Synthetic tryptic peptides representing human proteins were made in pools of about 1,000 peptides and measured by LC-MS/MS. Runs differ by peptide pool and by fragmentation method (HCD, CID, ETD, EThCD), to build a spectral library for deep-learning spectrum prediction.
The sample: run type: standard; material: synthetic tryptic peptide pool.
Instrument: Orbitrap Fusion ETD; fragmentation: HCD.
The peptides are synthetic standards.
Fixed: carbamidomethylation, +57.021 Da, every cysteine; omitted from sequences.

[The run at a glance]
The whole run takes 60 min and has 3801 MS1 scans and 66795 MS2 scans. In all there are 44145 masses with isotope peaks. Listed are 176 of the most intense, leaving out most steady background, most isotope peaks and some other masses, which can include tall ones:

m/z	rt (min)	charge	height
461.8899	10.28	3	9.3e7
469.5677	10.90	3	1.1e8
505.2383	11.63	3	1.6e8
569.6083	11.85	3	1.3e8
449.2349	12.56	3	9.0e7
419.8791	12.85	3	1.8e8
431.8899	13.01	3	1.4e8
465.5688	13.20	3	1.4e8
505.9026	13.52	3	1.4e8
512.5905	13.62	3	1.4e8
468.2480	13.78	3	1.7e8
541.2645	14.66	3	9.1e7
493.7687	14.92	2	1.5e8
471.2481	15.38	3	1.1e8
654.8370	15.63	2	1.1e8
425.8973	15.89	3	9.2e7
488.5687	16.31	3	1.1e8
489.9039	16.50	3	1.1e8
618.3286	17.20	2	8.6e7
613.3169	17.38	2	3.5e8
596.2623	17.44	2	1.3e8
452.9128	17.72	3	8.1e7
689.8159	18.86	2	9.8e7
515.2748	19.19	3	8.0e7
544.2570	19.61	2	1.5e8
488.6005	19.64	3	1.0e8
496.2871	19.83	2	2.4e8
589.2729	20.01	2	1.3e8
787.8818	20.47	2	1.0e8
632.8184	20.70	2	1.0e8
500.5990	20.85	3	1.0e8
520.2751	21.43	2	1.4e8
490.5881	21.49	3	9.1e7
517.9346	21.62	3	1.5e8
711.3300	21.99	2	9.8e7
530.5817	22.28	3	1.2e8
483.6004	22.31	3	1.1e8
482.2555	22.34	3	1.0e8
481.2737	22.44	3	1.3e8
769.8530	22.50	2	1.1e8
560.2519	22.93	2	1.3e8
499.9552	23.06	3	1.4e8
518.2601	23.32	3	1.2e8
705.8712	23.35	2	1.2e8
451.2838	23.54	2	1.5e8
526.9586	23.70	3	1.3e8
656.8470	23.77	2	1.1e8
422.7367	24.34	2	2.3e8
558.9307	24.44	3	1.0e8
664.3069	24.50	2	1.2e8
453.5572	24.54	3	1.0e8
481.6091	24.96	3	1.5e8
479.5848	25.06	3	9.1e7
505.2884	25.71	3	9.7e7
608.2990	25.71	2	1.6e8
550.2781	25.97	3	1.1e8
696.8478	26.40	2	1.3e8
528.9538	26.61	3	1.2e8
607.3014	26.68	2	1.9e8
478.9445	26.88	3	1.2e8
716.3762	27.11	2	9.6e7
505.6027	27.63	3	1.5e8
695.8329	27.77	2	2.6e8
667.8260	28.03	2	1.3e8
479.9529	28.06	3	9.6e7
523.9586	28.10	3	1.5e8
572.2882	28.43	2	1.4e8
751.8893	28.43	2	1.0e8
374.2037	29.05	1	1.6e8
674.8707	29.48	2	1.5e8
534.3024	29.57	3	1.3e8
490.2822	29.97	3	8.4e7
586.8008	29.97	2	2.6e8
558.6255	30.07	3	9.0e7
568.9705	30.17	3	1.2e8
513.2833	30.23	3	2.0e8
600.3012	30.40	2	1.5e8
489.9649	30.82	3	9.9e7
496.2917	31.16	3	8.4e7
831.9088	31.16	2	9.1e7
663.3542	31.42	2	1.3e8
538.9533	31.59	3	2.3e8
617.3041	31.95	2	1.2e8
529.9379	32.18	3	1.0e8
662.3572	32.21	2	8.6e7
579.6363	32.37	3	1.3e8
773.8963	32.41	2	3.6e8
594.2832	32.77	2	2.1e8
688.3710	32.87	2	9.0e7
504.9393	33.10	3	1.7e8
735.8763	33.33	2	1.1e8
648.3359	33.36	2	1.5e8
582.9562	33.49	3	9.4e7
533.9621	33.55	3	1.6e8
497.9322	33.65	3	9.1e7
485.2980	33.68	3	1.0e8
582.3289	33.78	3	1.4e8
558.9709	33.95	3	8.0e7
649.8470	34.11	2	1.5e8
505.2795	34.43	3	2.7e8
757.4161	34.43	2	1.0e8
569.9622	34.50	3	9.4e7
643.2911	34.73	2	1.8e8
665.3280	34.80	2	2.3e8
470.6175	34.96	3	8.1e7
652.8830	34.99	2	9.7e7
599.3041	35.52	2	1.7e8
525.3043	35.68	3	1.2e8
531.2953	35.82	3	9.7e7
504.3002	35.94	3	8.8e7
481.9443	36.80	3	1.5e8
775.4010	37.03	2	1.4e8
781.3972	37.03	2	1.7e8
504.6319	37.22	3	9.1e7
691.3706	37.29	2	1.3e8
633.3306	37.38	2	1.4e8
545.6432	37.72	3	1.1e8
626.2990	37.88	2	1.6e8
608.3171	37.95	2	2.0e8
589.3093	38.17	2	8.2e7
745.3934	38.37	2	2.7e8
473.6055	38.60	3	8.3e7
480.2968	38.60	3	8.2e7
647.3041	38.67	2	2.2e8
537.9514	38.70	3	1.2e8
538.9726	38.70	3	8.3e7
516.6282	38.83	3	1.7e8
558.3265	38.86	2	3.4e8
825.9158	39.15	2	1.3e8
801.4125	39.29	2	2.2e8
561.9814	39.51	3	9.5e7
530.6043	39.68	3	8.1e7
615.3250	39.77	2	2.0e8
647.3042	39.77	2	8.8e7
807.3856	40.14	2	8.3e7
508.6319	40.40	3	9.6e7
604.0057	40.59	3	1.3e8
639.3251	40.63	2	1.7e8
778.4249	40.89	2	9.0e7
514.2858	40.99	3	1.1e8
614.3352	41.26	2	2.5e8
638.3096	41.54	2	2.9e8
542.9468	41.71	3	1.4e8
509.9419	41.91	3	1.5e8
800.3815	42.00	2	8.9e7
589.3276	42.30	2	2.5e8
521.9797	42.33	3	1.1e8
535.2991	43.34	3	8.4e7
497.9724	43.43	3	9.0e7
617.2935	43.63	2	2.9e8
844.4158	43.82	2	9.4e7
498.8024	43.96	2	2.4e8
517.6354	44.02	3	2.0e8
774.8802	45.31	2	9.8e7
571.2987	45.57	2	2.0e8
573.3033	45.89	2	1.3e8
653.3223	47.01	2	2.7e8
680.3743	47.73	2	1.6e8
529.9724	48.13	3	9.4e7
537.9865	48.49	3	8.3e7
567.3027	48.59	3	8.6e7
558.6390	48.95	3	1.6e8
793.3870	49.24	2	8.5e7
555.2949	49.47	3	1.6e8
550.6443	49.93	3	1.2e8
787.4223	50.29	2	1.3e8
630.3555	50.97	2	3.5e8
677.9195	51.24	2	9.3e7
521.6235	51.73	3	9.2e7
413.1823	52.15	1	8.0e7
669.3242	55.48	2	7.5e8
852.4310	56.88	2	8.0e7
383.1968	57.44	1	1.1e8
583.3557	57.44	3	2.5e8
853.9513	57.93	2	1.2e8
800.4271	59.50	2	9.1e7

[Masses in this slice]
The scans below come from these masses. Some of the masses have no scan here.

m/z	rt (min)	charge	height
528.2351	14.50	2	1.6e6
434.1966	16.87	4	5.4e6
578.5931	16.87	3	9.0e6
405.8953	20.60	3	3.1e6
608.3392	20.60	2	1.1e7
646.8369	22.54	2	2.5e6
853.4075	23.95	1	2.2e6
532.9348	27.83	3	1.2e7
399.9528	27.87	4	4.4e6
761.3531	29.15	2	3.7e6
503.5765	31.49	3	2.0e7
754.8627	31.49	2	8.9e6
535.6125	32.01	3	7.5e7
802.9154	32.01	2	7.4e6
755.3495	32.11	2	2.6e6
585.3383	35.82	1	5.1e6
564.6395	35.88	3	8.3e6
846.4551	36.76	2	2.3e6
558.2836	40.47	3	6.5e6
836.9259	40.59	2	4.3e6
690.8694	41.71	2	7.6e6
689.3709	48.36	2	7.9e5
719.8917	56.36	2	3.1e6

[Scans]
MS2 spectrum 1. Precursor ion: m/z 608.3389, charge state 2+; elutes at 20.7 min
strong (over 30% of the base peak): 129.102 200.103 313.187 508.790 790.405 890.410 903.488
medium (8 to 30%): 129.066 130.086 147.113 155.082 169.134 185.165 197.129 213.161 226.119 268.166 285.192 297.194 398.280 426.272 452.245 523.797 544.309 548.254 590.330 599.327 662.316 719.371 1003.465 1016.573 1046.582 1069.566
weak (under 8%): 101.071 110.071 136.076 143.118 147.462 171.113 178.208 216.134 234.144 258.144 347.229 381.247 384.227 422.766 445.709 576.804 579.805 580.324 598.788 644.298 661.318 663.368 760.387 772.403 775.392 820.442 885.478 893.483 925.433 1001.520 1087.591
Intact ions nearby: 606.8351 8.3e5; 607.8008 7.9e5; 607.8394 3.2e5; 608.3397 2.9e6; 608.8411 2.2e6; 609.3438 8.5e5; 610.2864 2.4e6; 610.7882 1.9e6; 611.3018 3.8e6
Annotation: 790.405 is y7+, 903.488 is y8+, 200.103 is b3+, 313.187 is b4+, 508.790 is y9++, 129.102 is y1-H2O+, 147.113 is y1+, 719.371 is y6+, 544.309 is y10++, 285.192 is a4+, 590.330 is y5+, 599.327 is precursor-H2O++, 1016.573 is y9+, 398.280 is a5+, 452.245 is y8++, 1069.566 is b11+, 129.066 is b2+, 426.272 is b5+, 130.086 is y1-NH3+, 101.071 is a2+, 772.403 is y7-H2O+, 258.144 is y2-H2O+, 885.478 is y8-H2O+
Top candidate: GAALLAESRAEK
Chance of being right: 99%

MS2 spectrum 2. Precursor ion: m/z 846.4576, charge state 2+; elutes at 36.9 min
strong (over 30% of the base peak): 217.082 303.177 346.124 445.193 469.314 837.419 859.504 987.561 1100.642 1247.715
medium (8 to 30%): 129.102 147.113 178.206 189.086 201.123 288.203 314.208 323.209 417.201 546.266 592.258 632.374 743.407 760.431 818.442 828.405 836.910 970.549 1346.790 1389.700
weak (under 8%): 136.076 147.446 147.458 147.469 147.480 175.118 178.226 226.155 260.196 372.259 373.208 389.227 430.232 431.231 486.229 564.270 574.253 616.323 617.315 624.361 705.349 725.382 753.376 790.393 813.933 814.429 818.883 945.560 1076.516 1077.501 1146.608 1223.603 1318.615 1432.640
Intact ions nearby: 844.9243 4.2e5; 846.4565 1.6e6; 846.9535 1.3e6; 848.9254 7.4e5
Annotation: 469.314 is y4+, 346.124 is b3+, 1247.715 is y10+, 987.561 is y8+, 1100.642 is y9+, 217.082 is b2+, 859.504 is y7+, 445.193 is b4+, 147.113 is y1+, 632.374 is y5+, 129.102 is y1-H2O+, 323.209 is internal PPK, 592.258 is b5+, 743.407 is y6-NH3+, 189.086 is a2+, 417.201 is a4+, 970.549 is y8-NH3+, 760.431 is y6+, 1346.790 is y11+, 372.259 is y3+, 226.155 is internal PK, 705.349 is b6+, 564.270 is a5+, 624.361 is y10++, 486.229 is internal QYPP, 1223.603 is b10+, 136.076 is imm. Y, 574.253 is b5-H2O+
Top candidate: SEEVFLQVQYPPKK
Chance of being right: 99%

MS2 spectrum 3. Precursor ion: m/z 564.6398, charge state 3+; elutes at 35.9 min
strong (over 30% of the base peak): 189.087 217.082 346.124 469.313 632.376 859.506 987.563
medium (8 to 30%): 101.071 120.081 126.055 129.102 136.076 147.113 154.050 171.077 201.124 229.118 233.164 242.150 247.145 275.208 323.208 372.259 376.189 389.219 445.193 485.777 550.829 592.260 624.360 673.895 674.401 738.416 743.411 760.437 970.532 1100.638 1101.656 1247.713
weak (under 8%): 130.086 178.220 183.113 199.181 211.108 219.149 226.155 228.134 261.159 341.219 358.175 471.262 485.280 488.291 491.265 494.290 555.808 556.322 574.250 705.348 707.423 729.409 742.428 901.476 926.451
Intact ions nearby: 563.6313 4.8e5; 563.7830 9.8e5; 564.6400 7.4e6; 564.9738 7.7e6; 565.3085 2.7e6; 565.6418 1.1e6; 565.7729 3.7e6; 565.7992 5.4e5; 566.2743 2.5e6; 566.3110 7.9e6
The same neutral mass as scan 2, in a different charge state. Shared peaks include scan 2's y4+, y5+, y6+, y7+, y8+, y9+, y10+ and y10++.
Annotation: 469.313 is y4+, 189.087 is a2+, 217.082 is b2+, 859.506 is y7+, 346.124 is b3+, 632.376 is y5+, 987.563 is y8+, 120.081 is imm. F, 624.360 is y10++, 760.437 is y6+, 738.416 is y12++, 323.208 is internal PPK, 201.124 is internal EV-CO, 743.411 is y6-NH3+, 136.076 is imm. Y, 229.118 is internal EV, 233.164 is internal FL-CO, 129.102 is y1-H2O+, 147.113 is y1+, 674.401 is y11++ M+1, 592.260 is b5+, 372.259 is y3+, 550.829 is y9++, 1100.638 is y9+, 242.150 is internal LQ, 389.219 is internal FLQ, 101.071 is imm. Q, 445.193 is b4+, 247.145 is internal VF, 376.189 is internal EVF, 673.895 is y11++, 1101.656 is y9+ M+1, 970.532 is y8-NH3+, 1247.713 is y10+, 275.208 is y2+, 130.086 is y1-NH3+, 341.219 is internal LQV, 226.155 is internal PK, 219.149 is internal VF-CO, 261.159 is internal FL, 228.134 is internal QV, 358.175 is internal YPP, 488.291 is internal VFLQ, 574.250 is b5-H2O+, 729.409 is y12-H2O++, 211.108 is internal EV-H2O, 705.348 is b6+, 494.290 is y8++
Top candidate: SEEVFLQVQYPPKK
Chance of being right: 99%

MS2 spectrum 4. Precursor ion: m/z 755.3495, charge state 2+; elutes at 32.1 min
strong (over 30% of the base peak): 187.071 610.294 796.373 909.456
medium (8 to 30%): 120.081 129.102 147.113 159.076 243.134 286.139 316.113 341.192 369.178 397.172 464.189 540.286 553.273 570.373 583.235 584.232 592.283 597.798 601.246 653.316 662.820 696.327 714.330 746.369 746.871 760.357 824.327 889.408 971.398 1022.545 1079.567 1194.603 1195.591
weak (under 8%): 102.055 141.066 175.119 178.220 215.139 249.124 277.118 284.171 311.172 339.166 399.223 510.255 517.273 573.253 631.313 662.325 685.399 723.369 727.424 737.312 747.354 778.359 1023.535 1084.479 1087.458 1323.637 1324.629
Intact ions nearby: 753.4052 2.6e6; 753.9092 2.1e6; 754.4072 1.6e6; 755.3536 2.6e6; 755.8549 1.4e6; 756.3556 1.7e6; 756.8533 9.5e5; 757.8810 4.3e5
Annotation: 610.294 is y6+, 796.373 is y7+, 909.456 is y8+, 187.071 is b2+, 159.076 is a2+, 553.273 is y5+, 341.192 is y3+, 583.235 is b6-H2O+, 597.798 is y11++, 592.283 is y6-H2O+, 1079.567 is y10+, 147.113 is y1+, 1022.545 is y9+, 129.102 is y1-H2O+, 653.316 is y12-H2O++, 540.286 is y10++, 662.820 is y12++ M+1, 714.330 is b7+, 601.246 is b6+, 696.327 is b7-H2O+, 286.139 is internal N(deam)GL, 584.232 is b6-H2O+ M+1, 316.113 is b3+, 102.055 is imm. E, 778.359 is y7-H2O+, 1023.535 is y9+ M+1, 662.325 is y12++, 573.253 is a6+, 399.223 is internal N(deam)GLL, 284.171 is y2+, 1324.629 is y12+ M+1, 1323.637 is y12+
Top candidate: GEEN(deam)GLLWGPDGHK
Chance of being right: 99%

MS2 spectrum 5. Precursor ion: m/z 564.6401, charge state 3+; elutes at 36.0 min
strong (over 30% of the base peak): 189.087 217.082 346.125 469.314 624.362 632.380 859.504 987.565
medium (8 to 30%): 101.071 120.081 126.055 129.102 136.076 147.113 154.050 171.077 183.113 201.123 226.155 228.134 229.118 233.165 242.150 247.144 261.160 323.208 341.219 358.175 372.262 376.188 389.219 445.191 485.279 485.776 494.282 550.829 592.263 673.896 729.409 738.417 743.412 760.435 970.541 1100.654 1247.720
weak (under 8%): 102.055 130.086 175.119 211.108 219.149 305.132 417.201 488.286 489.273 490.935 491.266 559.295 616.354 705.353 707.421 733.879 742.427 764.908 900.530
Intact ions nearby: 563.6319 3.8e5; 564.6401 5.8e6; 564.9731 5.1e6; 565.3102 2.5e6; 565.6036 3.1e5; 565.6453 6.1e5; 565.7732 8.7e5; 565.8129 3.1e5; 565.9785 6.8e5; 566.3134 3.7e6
The same precursor as scan 3 and at about the same time. Shared peaks include scan 3's y8+, y8++, y9+, y9++, y10+, y10++, y11++ and y12++.
Annotation: 469.314 is y4+, 189.087 is a2+, 217.082 is b2+, 859.504 is y7+, 624.362 is y10++, 346.125 is b3+, 632.380 is y5+, 987.565 is y8+, 229.118 is internal EV, 120.081 is imm. F, 760.435 is y6+, 738.417 is y12++, 201.123 is internal EV-CO, 136.076 is imm. Y, 743.412 is y6-NH3+, 323.208 is internal PPK, 129.102 is y1-H2O+, 147.113 is y1+, 376.188 is internal EVF, 233.165 is internal FL-CO, 389.219 is internal FLQ, 1100.654 is y9+, 673.896 is y11++, 372.262 is y3+, 445.191 is b4+, 550.829 is y9++, 592.263 is b5+, 101.071 is imm. Q, 261.160 is internal FL, 1247.720 is y10+, 358.175 is internal YPP, 242.150 is internal LQ, 247.144 is internal VF, 729.409 is y12-H2O++, 970.541 is y8-NH3+, 228.134 is internal QV, 485.776 is y8-NH3++, 494.282 is y8++, 341.219 is internal LQV, 226.155 is internal PK, 488.286 is internal VFLQ, 102.055 is imm. E, 211.108 is internal EV-H2O, 219.149 is internal VF-CO, 417.201 is a4+, 130.086 is y1-NH3+, 489.273 is internal EVFL, 705.353 is b6+
Top candidate: SEEVFLQVQYPPKK
Chance of being right: 99%

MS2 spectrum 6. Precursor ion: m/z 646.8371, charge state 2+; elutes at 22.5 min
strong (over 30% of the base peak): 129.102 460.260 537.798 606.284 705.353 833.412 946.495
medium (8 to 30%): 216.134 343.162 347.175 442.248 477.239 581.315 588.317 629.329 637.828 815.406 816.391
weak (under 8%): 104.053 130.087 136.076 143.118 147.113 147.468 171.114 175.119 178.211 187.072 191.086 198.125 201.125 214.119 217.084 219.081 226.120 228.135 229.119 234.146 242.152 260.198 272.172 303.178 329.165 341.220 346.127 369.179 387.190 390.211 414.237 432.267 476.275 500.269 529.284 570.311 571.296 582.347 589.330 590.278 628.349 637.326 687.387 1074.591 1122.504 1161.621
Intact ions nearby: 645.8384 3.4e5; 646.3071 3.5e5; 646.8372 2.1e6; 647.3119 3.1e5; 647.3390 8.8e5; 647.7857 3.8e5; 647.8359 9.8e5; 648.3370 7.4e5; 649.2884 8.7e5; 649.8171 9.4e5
Annotation: none
Top candidate: no confident match

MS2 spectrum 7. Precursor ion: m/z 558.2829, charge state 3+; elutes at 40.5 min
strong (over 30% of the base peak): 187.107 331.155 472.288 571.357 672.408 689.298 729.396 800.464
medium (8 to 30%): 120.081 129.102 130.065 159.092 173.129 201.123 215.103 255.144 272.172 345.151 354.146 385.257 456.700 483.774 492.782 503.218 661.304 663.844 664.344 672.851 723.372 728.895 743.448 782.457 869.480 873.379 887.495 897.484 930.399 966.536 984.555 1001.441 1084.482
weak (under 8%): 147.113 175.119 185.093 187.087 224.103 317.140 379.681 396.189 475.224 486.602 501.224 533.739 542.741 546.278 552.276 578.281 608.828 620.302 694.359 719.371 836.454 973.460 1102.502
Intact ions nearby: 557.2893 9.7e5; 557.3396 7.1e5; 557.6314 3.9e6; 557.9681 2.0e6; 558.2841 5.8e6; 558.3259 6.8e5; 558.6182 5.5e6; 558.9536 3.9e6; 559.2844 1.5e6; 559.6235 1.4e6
Annotation: 689.298 is b4+, 472.288 is y4+, 187.107 is internal VS, 571.357 is y5+, 672.408 is y6+, 800.464 is y8+, 661.304 is a4+, 887.495 is y9+, 503.218 is b3+, 984.555 is y10+, 966.536 is y10-H2O+, 345.151 is b4++, 159.092 is imm. W, 1001.441 is b8+, 930.399 is b7+, 492.782 is y10++, 869.480 is y9-H2O+, 173.129 is internal TV-CO, 1084.482 is b9-H2O+, 873.379 is b6+, 743.448 is y7+, 782.457 is y8-H2O+, 272.172 is y2+, 385.257 is y3+, 483.774 is y10-H2O++, 456.700 is b7-H2O++, 201.123 is internal TV, 255.144 is y2-NH3+, 1102.502 is b9+, 185.093 is internal PS, 542.741 is b9-H2O++, 552.276 is precursor-H2O+++, 501.224 is b8++, 317.140 is b2+, 475.224 is a3+, 175.119 is y1+, 973.460 is a8+
Top candidate: RCWWPSGATVSLPR
Chance of being right: 99%

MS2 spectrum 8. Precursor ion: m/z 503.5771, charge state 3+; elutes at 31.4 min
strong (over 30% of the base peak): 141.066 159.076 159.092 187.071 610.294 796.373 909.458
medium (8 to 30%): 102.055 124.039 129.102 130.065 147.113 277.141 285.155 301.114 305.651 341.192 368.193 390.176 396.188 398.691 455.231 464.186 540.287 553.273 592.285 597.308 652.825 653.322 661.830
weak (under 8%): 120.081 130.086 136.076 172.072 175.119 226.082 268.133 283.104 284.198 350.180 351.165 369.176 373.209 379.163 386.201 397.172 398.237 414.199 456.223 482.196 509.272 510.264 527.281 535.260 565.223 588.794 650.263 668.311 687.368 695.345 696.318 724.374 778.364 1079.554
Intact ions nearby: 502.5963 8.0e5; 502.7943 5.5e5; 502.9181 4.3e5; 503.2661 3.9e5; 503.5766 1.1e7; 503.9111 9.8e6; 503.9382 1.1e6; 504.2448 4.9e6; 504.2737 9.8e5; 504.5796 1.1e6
Relative to scan 4, the neutral mass is about 0.97 Da lighter. Shared peaks include scan 4's y1+, y3+, y5+, y6+, y7+, y8+, y10+ and y10++. Moved by the same mass, divided by the ion's charge: that scan's y11++ to 597.308, y12++ to 661.830.
Annotation: 610.294 is y6+, 796.373 is y7+, 159.076 is a2+, 187.071 is b2+, 159.092 is imm. W, 909.458 is y8+, 553.273 is y5+, 285.155 is internal NGL, 398.691 is y7++, 341.192 is y3+, 455.231 is y8++, 102.055 is imm. E, 305.651 is y6++, 661.830 is y12++, 301.114 is internal ENG, 592.285 is y6-H2O+, 653.322 is y12-H2O++ M+1, 540.287 is y10++, 652.825 is y12-H2O++, 390.176 is y7-NH3++, 129.102 is y1-H2O+, 597.308 is y11++, 277.141 is y5++, 147.113 is y1+, 283.104 is internal ENG-H2O, 778.364 is y7-H2O+, 414.199 is internal ENGL, 1079.554 is y10+, 696.318 is b7-NH3+, 172.072 is internal NG, 456.223 is y4+, 398.237 is internal NGLL, 268.133 is y5-H2O++, 535.260 is y5-H2O+, 588.794 is y11-NH3++, 130.086 is y1-NH3+, 284.198 is internal GLL
Top candidate: GEENGLLWGPDGHK
Chance of being right: 99%

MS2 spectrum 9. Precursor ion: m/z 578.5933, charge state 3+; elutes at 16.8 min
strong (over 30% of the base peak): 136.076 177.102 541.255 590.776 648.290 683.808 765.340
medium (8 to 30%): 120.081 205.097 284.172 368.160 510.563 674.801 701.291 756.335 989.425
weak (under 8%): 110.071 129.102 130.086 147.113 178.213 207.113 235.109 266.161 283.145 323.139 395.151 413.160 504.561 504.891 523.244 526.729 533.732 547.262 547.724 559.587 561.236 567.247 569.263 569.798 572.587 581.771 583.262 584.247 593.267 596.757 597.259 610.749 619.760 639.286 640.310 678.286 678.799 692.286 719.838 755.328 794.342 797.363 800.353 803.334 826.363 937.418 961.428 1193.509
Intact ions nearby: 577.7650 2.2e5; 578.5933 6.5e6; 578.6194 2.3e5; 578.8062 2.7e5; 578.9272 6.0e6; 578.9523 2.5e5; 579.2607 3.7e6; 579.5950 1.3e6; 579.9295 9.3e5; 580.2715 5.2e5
Annotation: 765.340 is y12++, 683.808 is y11++, 177.102 is a2+, 136.076 is imm. Y, 590.776 is y9++, 541.255 is y4+, 648.290 is y10++, 120.081 is imm. F, 510.563 is y12+++, 205.097 is b2+, 756.335 is y12-H2O++, 674.801 is y11-H2O++, 368.160 is b3+, 284.172 is y2+, 110.071 is imm. H, 147.113 is y1+, 129.102 is y1-H2O+, 597.259 is b10++, 572.587 is precursor-H2O+++, 639.286 is y10-H2O++, 523.244 is y4-H2O+, 581.771 is y9-H2O++, 207.113 is internal YA-CO, 266.161 is y2-H2O+, 130.086 is y1-NH3+, 547.724 is b9++, 559.587 is y13+++, 800.353 is y6+, 937.418 is y7+, 235.109 is internal YA, 395.151 is internal PCH, 547.262 is y8++, 797.363 is b7+, 1193.509 is b10+, 794.342 is b13++
Top candidate: GFYADSRHCVPCHK
Chance of being right: 99%

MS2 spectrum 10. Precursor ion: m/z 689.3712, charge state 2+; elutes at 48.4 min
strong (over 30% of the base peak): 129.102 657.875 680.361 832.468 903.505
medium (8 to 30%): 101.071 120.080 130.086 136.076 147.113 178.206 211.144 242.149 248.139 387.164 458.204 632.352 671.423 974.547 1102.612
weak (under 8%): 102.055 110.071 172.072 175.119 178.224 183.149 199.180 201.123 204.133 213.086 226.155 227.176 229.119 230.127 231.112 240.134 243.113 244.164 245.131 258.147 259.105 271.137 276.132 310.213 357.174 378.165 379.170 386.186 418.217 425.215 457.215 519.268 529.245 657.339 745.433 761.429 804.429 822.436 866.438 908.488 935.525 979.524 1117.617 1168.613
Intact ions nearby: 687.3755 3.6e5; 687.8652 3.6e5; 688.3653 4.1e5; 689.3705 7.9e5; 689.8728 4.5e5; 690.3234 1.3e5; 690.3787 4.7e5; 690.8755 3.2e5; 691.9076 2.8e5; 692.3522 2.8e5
Annotation: 680.361 is precursor-H2O++, 832.468 is y7+, 903.505 is y8+, 387.164 is b3-NH3+, 974.547 is y9+, 1102.612 is y10+, 120.080 is imm. F, 632.352 is y5+, 458.204 is b4-NH3+, 248.139 is a2+, 101.071 is a1+, 745.433 is y6+, 276.132 is b2+, 199.180 is internal LL-CO, 519.268 is y4+, 201.123 is internal SL, 418.217 is y3+, 457.215 is b4-H2O+, 259.105 is b2-NH3+, 386.186 is b3-H2O+, 529.245 is b5-NH3+, 227.176 is internal LL, 271.137 is internal QAA
Top candidate: QFQAASLLTRGW
Chance of being right: 99%

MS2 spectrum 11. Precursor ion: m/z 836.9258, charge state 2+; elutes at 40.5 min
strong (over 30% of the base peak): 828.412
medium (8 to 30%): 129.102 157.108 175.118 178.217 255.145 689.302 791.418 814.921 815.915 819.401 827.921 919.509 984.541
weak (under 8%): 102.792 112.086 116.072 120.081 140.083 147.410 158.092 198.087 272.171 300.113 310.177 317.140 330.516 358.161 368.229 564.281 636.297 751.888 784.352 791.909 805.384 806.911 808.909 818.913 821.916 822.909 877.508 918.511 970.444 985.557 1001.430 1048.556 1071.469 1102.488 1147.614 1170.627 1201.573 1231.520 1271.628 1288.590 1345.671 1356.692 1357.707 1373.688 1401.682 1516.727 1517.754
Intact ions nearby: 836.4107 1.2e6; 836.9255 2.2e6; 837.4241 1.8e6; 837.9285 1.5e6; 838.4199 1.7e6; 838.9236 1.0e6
Same neutral mass as scan 7, in a different charge state and at about the same time. The peaks in common include that scan's b2+, b4+, b8+, b9+, y1+, y2+ and y10+.
Annotation: 828.412 is precursor-NH3++, 827.921 is precursor-H2O++, 255.145 is y2-NH3+, 984.541 is y10+, 175.118 is y1+, 689.302 is b4+, 157.108 is y1-H2O+, 272.171 is y2+, 985.557 is y10+ M+1, 1401.682 is b12+, 1170.627 is y11+, 1373.688 is a12+, 1516.727 is y13+, 1357.707 is y12+ M+1, 1356.692 is y12+, 1288.590 is b11+, 1102.488 is b9+, 300.113 is b2-NH3+, 636.297 is b11-NH3++, 1001.430 is b8+, 1201.573 is b10+, 317.140 is b2+, 368.229 is y3-NH3+, 112.086 is imm. R-NH3, 158.092 is y1-NH3+
Top candidate: RCWWPSGATVSLPR
Chance of being right: 99%

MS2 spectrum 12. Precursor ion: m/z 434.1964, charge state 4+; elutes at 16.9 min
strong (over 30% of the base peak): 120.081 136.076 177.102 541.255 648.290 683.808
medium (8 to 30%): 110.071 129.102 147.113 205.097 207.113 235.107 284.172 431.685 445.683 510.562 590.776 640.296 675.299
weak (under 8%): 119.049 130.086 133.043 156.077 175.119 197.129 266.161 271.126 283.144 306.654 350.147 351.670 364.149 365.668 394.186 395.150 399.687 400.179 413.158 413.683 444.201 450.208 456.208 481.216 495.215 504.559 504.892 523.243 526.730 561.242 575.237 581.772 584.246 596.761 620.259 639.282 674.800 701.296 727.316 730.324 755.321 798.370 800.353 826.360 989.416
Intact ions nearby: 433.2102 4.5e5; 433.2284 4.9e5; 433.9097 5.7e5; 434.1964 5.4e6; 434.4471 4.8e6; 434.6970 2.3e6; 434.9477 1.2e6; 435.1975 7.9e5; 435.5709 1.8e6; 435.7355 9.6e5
The same neutral mass as scan 9, in a different charge state and at about the same time. Shared peaks include scan 9's y1+, y2+, y4+, y6+, y9++, y10++, y11++ and y12+++.
Annotation: 136.076 is imm. Y, 177.102 is a2+, 120.081 is imm. F, 683.808 is y11++, 541.255 is y4+, 648.290 is y10++, 207.113 is internal YA-CO, 590.776 is y9++, 129.102 is y1-H2O+, 110.071 is imm. H, 510.562 is y12+++, 284.172 is y2+, 147.113 is y1+, 205.097 is b2+, 235.107 is internal YA, 675.299 is y11-NH3++, 639.282 is y10-H2O++, 266.161 is y2-H2O+, 456.208 is y11+++, 674.800 is y11-H2O++, 523.243 is y4-H2O+, 130.086 is y1-NH3+, 444.201 is y3+, 133.043 is imm. C(cam), 394.186 is y9+++, 581.772 is y9-H2O++, 350.147 is b3-H2O+, 395.150 is internal PCH, 800.353 is y6+, 197.129 is internal VP
Top candidate: GFYADSRHCVPCHK
Chance of being right: 99%

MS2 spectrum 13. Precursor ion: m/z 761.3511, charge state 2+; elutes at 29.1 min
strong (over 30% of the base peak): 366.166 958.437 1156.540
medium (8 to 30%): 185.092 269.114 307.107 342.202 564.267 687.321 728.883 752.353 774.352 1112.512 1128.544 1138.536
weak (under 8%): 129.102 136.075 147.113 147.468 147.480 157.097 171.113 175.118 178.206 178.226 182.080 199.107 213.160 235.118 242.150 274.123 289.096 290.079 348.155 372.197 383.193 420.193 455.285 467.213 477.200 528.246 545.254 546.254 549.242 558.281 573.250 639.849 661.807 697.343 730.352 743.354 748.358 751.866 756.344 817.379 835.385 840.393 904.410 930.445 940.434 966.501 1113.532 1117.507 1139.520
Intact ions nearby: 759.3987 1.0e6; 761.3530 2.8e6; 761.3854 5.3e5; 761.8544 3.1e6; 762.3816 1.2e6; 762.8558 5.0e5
Annotation: 366.166 is y3+, 1156.540 is b10+, 958.437 is b8+, 185.092 is internal SP, 1128.544 is a10+, 774.352 is b6+, 752.353 is precursor-H2O++, 687.321 is b5+, 269.114 is y2+, 1138.536 is b10-H2O+, 564.267 is y5+, 748.358 is y7+, 930.445 is a8+, 348.155 is y3-H2O+, 157.097 is internal SP-CO, 546.254 is y5-H2O+, 1139.520 is b10-NH3+, 940.434 is b8-H2O+, 383.193 is internal PSPT, 835.385 is y8+, 136.075 is imm. Y, 528.246 is b9++, 467.213 is y4+, 171.113 is internal PT-CO, 372.197 is b3+, 558.281 is b4+, 182.080 is y1+, 661.807 is b12-H2O++, 199.107 is internal PT, 756.344 is b6-H2O+, 817.379 is y8-H2O+
Top candidate: RSQWESPSPTPSY
Chance of being right: 99%

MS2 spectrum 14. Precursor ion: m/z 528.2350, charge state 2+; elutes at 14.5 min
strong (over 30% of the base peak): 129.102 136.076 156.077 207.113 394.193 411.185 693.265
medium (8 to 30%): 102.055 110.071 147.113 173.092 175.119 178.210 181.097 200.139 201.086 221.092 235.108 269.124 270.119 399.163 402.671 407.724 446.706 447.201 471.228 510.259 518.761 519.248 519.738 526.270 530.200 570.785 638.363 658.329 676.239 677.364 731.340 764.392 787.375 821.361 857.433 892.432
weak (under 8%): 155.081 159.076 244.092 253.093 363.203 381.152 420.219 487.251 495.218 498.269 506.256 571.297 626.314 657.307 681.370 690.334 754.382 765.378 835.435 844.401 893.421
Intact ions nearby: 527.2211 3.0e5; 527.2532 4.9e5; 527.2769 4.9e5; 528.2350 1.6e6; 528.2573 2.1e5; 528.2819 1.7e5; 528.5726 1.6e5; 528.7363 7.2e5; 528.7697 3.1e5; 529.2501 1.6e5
Annotation: 136.076 is imm. Y, 693.265 is y5+, 411.185 is y6++, 156.077 is y1+, 207.113 is a2+, 110.071 is imm. H, 821.361 is y6+, 530.200 is y4+, 446.706 is y7++, 402.671 is y6-NH3++, 270.119 is y2+, 200.139 is internal AK, 235.108 is b2+, 526.270 is b4+, 399.163 is y3+, 676.239 is y5-NH3+, 102.055 is imm. E, 447.201 is y7++ M+1, 657.307 is b5+, 381.152 is y3-H2O+, 498.269 is a4+, 253.093 is y2-NH3+, 363.203 is b3+, 244.092 is internal EN
Top candidate: YAKYMENH
Chance of being right: 99%

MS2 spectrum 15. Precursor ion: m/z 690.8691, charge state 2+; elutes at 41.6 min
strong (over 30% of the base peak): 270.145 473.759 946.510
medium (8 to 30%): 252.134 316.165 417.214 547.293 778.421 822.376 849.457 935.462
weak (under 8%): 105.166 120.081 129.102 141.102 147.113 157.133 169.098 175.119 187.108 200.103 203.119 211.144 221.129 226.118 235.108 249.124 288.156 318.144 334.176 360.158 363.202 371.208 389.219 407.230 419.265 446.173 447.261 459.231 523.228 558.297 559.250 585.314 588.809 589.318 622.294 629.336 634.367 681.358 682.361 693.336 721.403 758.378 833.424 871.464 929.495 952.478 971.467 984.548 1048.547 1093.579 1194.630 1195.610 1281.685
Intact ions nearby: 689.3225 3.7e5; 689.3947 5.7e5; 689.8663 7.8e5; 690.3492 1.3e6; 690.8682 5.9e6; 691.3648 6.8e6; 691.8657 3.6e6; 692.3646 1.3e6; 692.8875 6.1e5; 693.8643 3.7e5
Annotation: 946.510 is y9+, 473.759 is y9++, 270.145 is b3-H2O+, 778.421 is y7+, 316.165 is internal FPA, 849.457 is y8+, 417.214 is b4-H2O+, 547.293 is y10++, 120.081 is imm. F, 200.103 is internal QA, 221.129 is internal TF-CO, 288.156 is b3+, 1093.579 is y10+, 187.108 is b2+, 588.809 is y11-H2O++, 169.098 is b2-H2O+, 634.367 is y5+, 721.403 is y6+, 1194.630 is y11+, 589.318 is y11-H2O++ M+1, 682.361 is precursor-NH3++, 249.124 is internal TF, 235.108 is internal SF, 226.118 is internal PAG
Top candidate: VSTFPAGSFQARL
Chance of being right: 99%

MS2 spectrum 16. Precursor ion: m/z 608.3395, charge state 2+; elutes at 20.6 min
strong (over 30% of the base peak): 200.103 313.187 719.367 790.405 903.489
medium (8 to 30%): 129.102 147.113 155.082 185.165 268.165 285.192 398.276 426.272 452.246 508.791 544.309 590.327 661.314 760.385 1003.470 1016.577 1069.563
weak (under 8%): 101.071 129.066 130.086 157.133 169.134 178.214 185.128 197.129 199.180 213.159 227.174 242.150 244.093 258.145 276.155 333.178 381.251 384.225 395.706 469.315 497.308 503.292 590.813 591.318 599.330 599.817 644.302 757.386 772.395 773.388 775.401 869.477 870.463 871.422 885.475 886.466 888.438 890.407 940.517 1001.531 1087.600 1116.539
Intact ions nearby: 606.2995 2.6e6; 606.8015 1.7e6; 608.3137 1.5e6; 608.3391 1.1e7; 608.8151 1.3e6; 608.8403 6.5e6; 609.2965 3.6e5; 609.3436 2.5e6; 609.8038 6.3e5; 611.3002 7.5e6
Same precursor as scan 1 and at about the same time. Shared peaks include that scan's y5+, y6+, y7+, y8+, y8++, y9+, y9++ and y10++.
Annotation: 790.405 is y7+, 903.489 is y8+, 200.103 is b3+, 313.187 is b4+, 719.367 is y6+, 508.791 is y9++, 544.309 is y10++, 285.192 is a4+, 590.327 is y5+, 398.276 is a5+, 452.246 is y8++, 426.272 is b5+, 1069.563 is b11+, 147.113 is y1+, 1016.577 is y9+, 129.102 is y1-H2O+, 599.817 is precursor-NH3++, 129.066 is b2+, 599.330 is precursor-H2O++, 1087.600 is y10+, 772.395 is y7-H2O+, 130.086 is y1-NH3+, 773.388 is y7-H2O+ M+1, 886.466 is y8-NH3+, 185.128 is internal AL, 503.292 is y4+, 869.477 is b9+, 940.517 is b10+, 199.180 is internal LL-CO, 395.706 is y7++, 101.071 is a2+, 469.315 is a6+, 497.308 is b6+, 157.133 is internal AL-CO, 276.155 is y2+, 885.475 is y8-H2O+, 227.174 is internal LL, 258.145 is y2-H2O+
Top candidate: GAALLAESRAEK
Chance of being right: 99%

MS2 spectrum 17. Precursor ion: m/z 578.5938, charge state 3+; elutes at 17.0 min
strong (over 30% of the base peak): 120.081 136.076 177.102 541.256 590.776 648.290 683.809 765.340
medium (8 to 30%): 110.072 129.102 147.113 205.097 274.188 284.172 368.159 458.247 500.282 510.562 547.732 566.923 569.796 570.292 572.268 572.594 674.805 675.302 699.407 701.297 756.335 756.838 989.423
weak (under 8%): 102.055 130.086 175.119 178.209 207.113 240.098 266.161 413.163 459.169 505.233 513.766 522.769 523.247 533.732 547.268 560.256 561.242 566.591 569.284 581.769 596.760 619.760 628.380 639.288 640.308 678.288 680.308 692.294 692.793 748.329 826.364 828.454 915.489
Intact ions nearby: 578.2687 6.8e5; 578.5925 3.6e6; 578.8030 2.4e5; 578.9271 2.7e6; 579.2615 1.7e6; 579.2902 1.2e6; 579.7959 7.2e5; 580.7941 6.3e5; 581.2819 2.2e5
The same precursor as scan 9 and at about the same time. The peaks in common include scan 9's y1+, y2+, y4+, y9++, y10++, y11++, y12++ and y12+++.
Annotation: 765.340 is y12++, 177.102 is a2+, 683.809 is y11++, 136.076 is imm. Y, 541.256 is y4+, 590.776 is y9++, 120.081 is imm. F, 648.290 is y10++, 510.562 is y12+++, 205.097 is b2+, 572.594 is precursor-H2O+++, 129.102 is y1-H2O+, 756.838 is y12-H2O++ M+1, 756.335 is y12-H2O++, 368.159 is b3+, 675.302 is y11-NH3++, 674.805 is y11-H2O++, 110.072 is imm. H, 284.172 is y2+, 147.113 is y1+, 547.732 is b9++, 581.769 is y9-H2O++, 266.161 is y2-H2O+, 639.288 is y10-H2O++, 130.086 is y1-NH3+, 523.247 is y4-H2O+
Top candidate: GFYADSRHCVPCHK
Chance of being right: 99%

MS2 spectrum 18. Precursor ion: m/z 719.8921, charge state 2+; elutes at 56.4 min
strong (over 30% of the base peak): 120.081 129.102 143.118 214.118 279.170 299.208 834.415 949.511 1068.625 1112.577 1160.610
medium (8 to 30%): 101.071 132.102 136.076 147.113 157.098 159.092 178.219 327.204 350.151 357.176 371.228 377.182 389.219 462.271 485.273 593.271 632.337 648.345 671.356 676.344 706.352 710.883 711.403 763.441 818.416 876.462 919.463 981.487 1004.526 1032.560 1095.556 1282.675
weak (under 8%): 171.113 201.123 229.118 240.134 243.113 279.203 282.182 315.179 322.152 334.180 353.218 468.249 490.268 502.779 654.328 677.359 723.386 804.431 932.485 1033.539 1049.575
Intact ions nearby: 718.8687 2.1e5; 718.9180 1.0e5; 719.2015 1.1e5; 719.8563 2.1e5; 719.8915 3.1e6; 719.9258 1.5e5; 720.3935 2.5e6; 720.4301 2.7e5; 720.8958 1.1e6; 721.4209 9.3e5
Annotation: 120.081 is imm. F, 279.170 is y2+, 129.102 is a2+, 1112.577 is y8+, 1160.610 is b10+, 299.208 is a4+, 214.118 is b3+, 143.118 is internal GI-CO, 949.511 is y7+, 763.441 is y6+, 157.098 is b2+, 327.204 is b4+, 462.271 is a5+, 1032.560 is b9+, 136.076 is imm. Y, 350.151 is internal YW, 676.344 is b6+, 132.102 is y1+, 159.092 is imm. W, 389.219 is y3-H2O+, 1282.675 is y10+, 1095.556 is y8-NH3+, 593.271 is internal YWKD, 648.345 is a6+, 485.273 is internal KDLQ, 357.176 is internal DLQ, 101.071 is imm. Q, 919.463 is b8+, 710.883 is precursor-H2O++, 315.179 is internal WK, 171.113 is internal GI, 932.485 is y7-NH3+, 334.180 is internal GIY, 490.268 is b5+, 804.431 is b7+, 654.328 is b11++, 229.118 is internal DL, 201.123 is internal DL-CO, 677.359 is b6+ M+1, 322.152 is internal YW-CO
Top candidate: GVGIYWKDLQFL
Chance of being right: 99%

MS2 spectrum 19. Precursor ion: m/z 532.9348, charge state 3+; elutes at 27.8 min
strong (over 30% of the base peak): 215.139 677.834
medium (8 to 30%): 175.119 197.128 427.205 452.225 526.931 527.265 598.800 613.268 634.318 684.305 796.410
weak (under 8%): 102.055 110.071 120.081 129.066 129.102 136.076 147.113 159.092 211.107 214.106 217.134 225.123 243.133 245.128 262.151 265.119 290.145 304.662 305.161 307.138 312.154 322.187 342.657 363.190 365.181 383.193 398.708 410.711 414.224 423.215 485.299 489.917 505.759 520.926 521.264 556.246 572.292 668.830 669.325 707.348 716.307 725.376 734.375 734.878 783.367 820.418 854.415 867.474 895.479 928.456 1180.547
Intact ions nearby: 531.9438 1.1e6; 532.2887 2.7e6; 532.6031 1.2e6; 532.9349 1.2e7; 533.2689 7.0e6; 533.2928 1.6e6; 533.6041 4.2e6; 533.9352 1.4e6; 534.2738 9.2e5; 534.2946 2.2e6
Annotation: 677.834 is y12++, 215.139 is a2+, 527.265 is precursor-H2O+++ M+1, 526.931 is precursor-H2O+++, 684.305 is y6+, 598.800 is y10++, 634.318 is y11++, 613.268 is y5+, 175.119 is y1+, 796.410 is b7-H2O+, 452.225 is y12+++, 427.205 is y3+, 342.657 is y6++, 505.759 is y9++, 669.325 is y12-NH3++, 312.154 is b3-H2O+, 734.878 is y13++ M+1, 734.375 is y13++, 243.133 is b2+, 307.138 is y5++, 668.830 is y12-H2O++, 225.123 is b2-H2O+, 895.479 is b8-H2O+, 363.190 is b6-H2O++, 725.376 is b6-H2O+, 102.055 is a1+, 214.106 is y3++, 854.415 is y8+, 398.708 is b7-H2O++, 110.071 is imm. H, 383.193 is b4-H2O+, 159.092 is imm. W, 783.367 is y7+, 423.215 is y11+++, 489.917 is y13+++, 556.246 is y4+, 414.224 is internal AWR, 290.145 is y2+, 129.066 is internal AG
Top candidate: ELSAWRAVAGEHDR
Chance of being right: 99%

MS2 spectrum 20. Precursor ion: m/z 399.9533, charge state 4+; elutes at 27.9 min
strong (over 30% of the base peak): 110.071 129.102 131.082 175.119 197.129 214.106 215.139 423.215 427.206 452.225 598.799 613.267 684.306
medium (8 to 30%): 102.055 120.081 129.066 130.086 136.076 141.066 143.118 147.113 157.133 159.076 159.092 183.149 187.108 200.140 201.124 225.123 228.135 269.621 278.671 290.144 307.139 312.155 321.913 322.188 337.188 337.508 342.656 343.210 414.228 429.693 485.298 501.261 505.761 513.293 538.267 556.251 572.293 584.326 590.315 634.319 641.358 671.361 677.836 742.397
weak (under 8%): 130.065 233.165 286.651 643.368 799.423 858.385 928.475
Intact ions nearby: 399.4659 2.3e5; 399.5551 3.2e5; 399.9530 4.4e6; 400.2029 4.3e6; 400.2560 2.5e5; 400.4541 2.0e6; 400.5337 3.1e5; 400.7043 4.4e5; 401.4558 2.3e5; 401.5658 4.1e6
Same neutral mass as scan 19, in a different charge state and at about the same time. Shared peaks include scan 19's y6+, y6++, y9++, y10++, y11++, y11+++, y12++ and y12+++.
Annotation: 598.799 is y10++, 613.267 is y5+, 427.206 is y3+, 175.119 is y1+, 684.306 is y6+, 131.082 is internal SA-CO, 452.225 is y12+++, 214.106 is y3++, 423.215 is y11+++, 215.139 is a2+, 110.071 is imm. H, 307.139 is y5++, 342.656 is y6++, 159.092 is imm. W, 290.144 is y2+, 634.319 is y11++, 102.055 is a1+, 159.076 is internal SA, 312.155 is b3-H2O+, 225.123 is b2-H2O+, 556.251 is y4+, 129.066 is internal AG, 269.621 is y4-H2O++, 677.836 is y12++, 337.508 is y9+++, 505.761 is y9++, 141.066 is internal SA-H2O, 201.124 is internal LS, 501.261 is internal SAWR, 513.293 is internal WRAV, 414.228 is internal AWR, 228.135 is internal VAG
Top candidate: ELSAWRAVAGEHDR
Chance of being right: 99%

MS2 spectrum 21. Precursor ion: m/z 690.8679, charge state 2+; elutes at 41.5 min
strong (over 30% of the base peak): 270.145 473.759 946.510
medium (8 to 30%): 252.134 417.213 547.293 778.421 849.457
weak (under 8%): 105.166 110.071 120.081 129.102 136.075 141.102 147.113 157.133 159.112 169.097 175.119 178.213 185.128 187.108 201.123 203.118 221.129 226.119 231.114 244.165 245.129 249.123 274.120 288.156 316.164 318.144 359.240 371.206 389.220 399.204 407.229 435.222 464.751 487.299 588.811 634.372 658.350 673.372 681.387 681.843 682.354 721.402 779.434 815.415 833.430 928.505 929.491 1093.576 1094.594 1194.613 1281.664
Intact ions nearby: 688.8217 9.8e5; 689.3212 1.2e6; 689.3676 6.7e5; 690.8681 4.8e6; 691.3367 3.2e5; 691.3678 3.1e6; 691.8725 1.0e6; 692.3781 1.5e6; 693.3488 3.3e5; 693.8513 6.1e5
Same precursor as scan 15 and at about the same time. The peaks in common include that scan's y6+, y7+, y8+, y9+, y9++, y10+, y10++ and y11+.
Annotation: 946.510 is y9+, 473.759 is y9++, 270.145 is b3-H2O+, 849.457 is y8+, 778.421 is y7+, 547.293 is y10++, 417.213 is b4-H2O+, 120.081 is imm. F, 221.129 is internal TF-CO, 407.229 is a4+, 288.156 is b3+, 1093.576 is y10+, 588.811 is y11-H2O++, 169.097 is b2-H2O+, 187.108 is b2+, 779.434 is y7+ M+1, 721.402 is y6+, 1094.594 is y10+ M+1, 1194.613 is y11+, 929.491 is y9-NH3+, 634.372 is y5+, 231.114 is internal TF-H2O, 249.123 is internal TF, 682.354 is precursor-NH3++, 159.112 is a2+, 359.240 is y3+, 487.299 is y4+, 226.119 is internal PAG, 1281.664 is y12+, 435.222 is b4+, 245.129 is internal FP, 928.505 is y9-H2O+, 316.164 is internal FPA, 464.751 is y9-H2O++
Top candidate: VSTFPAGSFQARL
Chance of being right: 99%

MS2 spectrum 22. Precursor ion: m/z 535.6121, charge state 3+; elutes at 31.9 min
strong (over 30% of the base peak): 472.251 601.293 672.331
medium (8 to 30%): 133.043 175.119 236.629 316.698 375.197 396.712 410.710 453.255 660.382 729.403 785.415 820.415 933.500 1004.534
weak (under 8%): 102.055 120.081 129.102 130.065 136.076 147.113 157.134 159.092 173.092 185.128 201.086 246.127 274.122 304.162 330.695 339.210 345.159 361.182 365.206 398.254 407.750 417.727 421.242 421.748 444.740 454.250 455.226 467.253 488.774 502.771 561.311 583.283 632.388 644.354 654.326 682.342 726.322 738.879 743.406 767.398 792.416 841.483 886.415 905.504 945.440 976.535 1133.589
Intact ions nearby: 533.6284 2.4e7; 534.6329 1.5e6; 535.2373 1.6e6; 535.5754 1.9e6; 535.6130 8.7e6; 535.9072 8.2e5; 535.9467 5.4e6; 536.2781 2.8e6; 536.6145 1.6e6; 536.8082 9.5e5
Annotation: 472.251 is y4+, 672.331 is y6+, 601.293 is y5+, 820.415 is b7+, 410.710 is b7++, 660.382 is b6+, 236.629 is y4++, 933.500 is b8+, 175.119 is y1+, 785.415 is y7+, 375.197 is y3+, 133.043 is imm. C(cam), 1004.534 is b9+, 467.253 is b8++, 583.283 is y5-H2O+, 905.504 is a8+, 455.226 is y4-NH3+, 201.086 is internal AE, 136.076 is imm. Y, 246.127 is internal CL-CO, 767.398 is y13++, 632.388 is a6+, 157.134 is internal LA-CO, 102.055 is imm. E, 185.128 is internal LA, 304.162 is y2+, 561.311 is b5+, 945.440 is y8+, 173.092 is internal AE-CO, 792.416 is a7+, 274.122 is internal CL, 398.254 is b4+, 330.695 is b6++, 682.342 is y11++, 502.771 is b9++, 738.879 is y12++, 345.159 is internal CLA, 654.326 is y6-H2O+, 976.535 is a9+
Top candidate: AGLRYVCLAEPAER
Chance of being right: 99%

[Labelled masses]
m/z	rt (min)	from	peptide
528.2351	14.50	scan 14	YAKYMENH
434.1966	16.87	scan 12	GFYADSRHCVPCHK
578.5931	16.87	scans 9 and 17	GFYADSRHCVPCHK
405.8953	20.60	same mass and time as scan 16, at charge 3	GAALLAESRAEK
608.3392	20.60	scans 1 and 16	GAALLAESRAEK
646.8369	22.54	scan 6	no label
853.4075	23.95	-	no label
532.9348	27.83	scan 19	ELSAWRAVAGEHDR
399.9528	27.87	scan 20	ELSAWRAVAGEHDR
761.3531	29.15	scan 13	RSQWESPSPTPSY
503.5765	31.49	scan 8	GEENGLLWGPDGHK
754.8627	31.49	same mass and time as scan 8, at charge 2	GEENGLLWGPDGHK
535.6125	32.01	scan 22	AGLRYVCLAEPAER
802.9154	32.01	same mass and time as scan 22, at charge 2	AGLRYVCLAEPAER
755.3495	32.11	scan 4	GEEN(deam)GLLWGPDGHK
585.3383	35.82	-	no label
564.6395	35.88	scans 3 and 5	SEEVFLQVQYPPKK
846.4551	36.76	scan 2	SEEVFLQVQYPPKK
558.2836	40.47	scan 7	RCWWPSGATVSLPR
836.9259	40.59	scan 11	RCWWPSGATVSLPR
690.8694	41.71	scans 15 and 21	VSTFPAGSFQARL
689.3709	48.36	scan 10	QFQAASLLTRGW
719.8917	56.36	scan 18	GVGIYWKDLQFL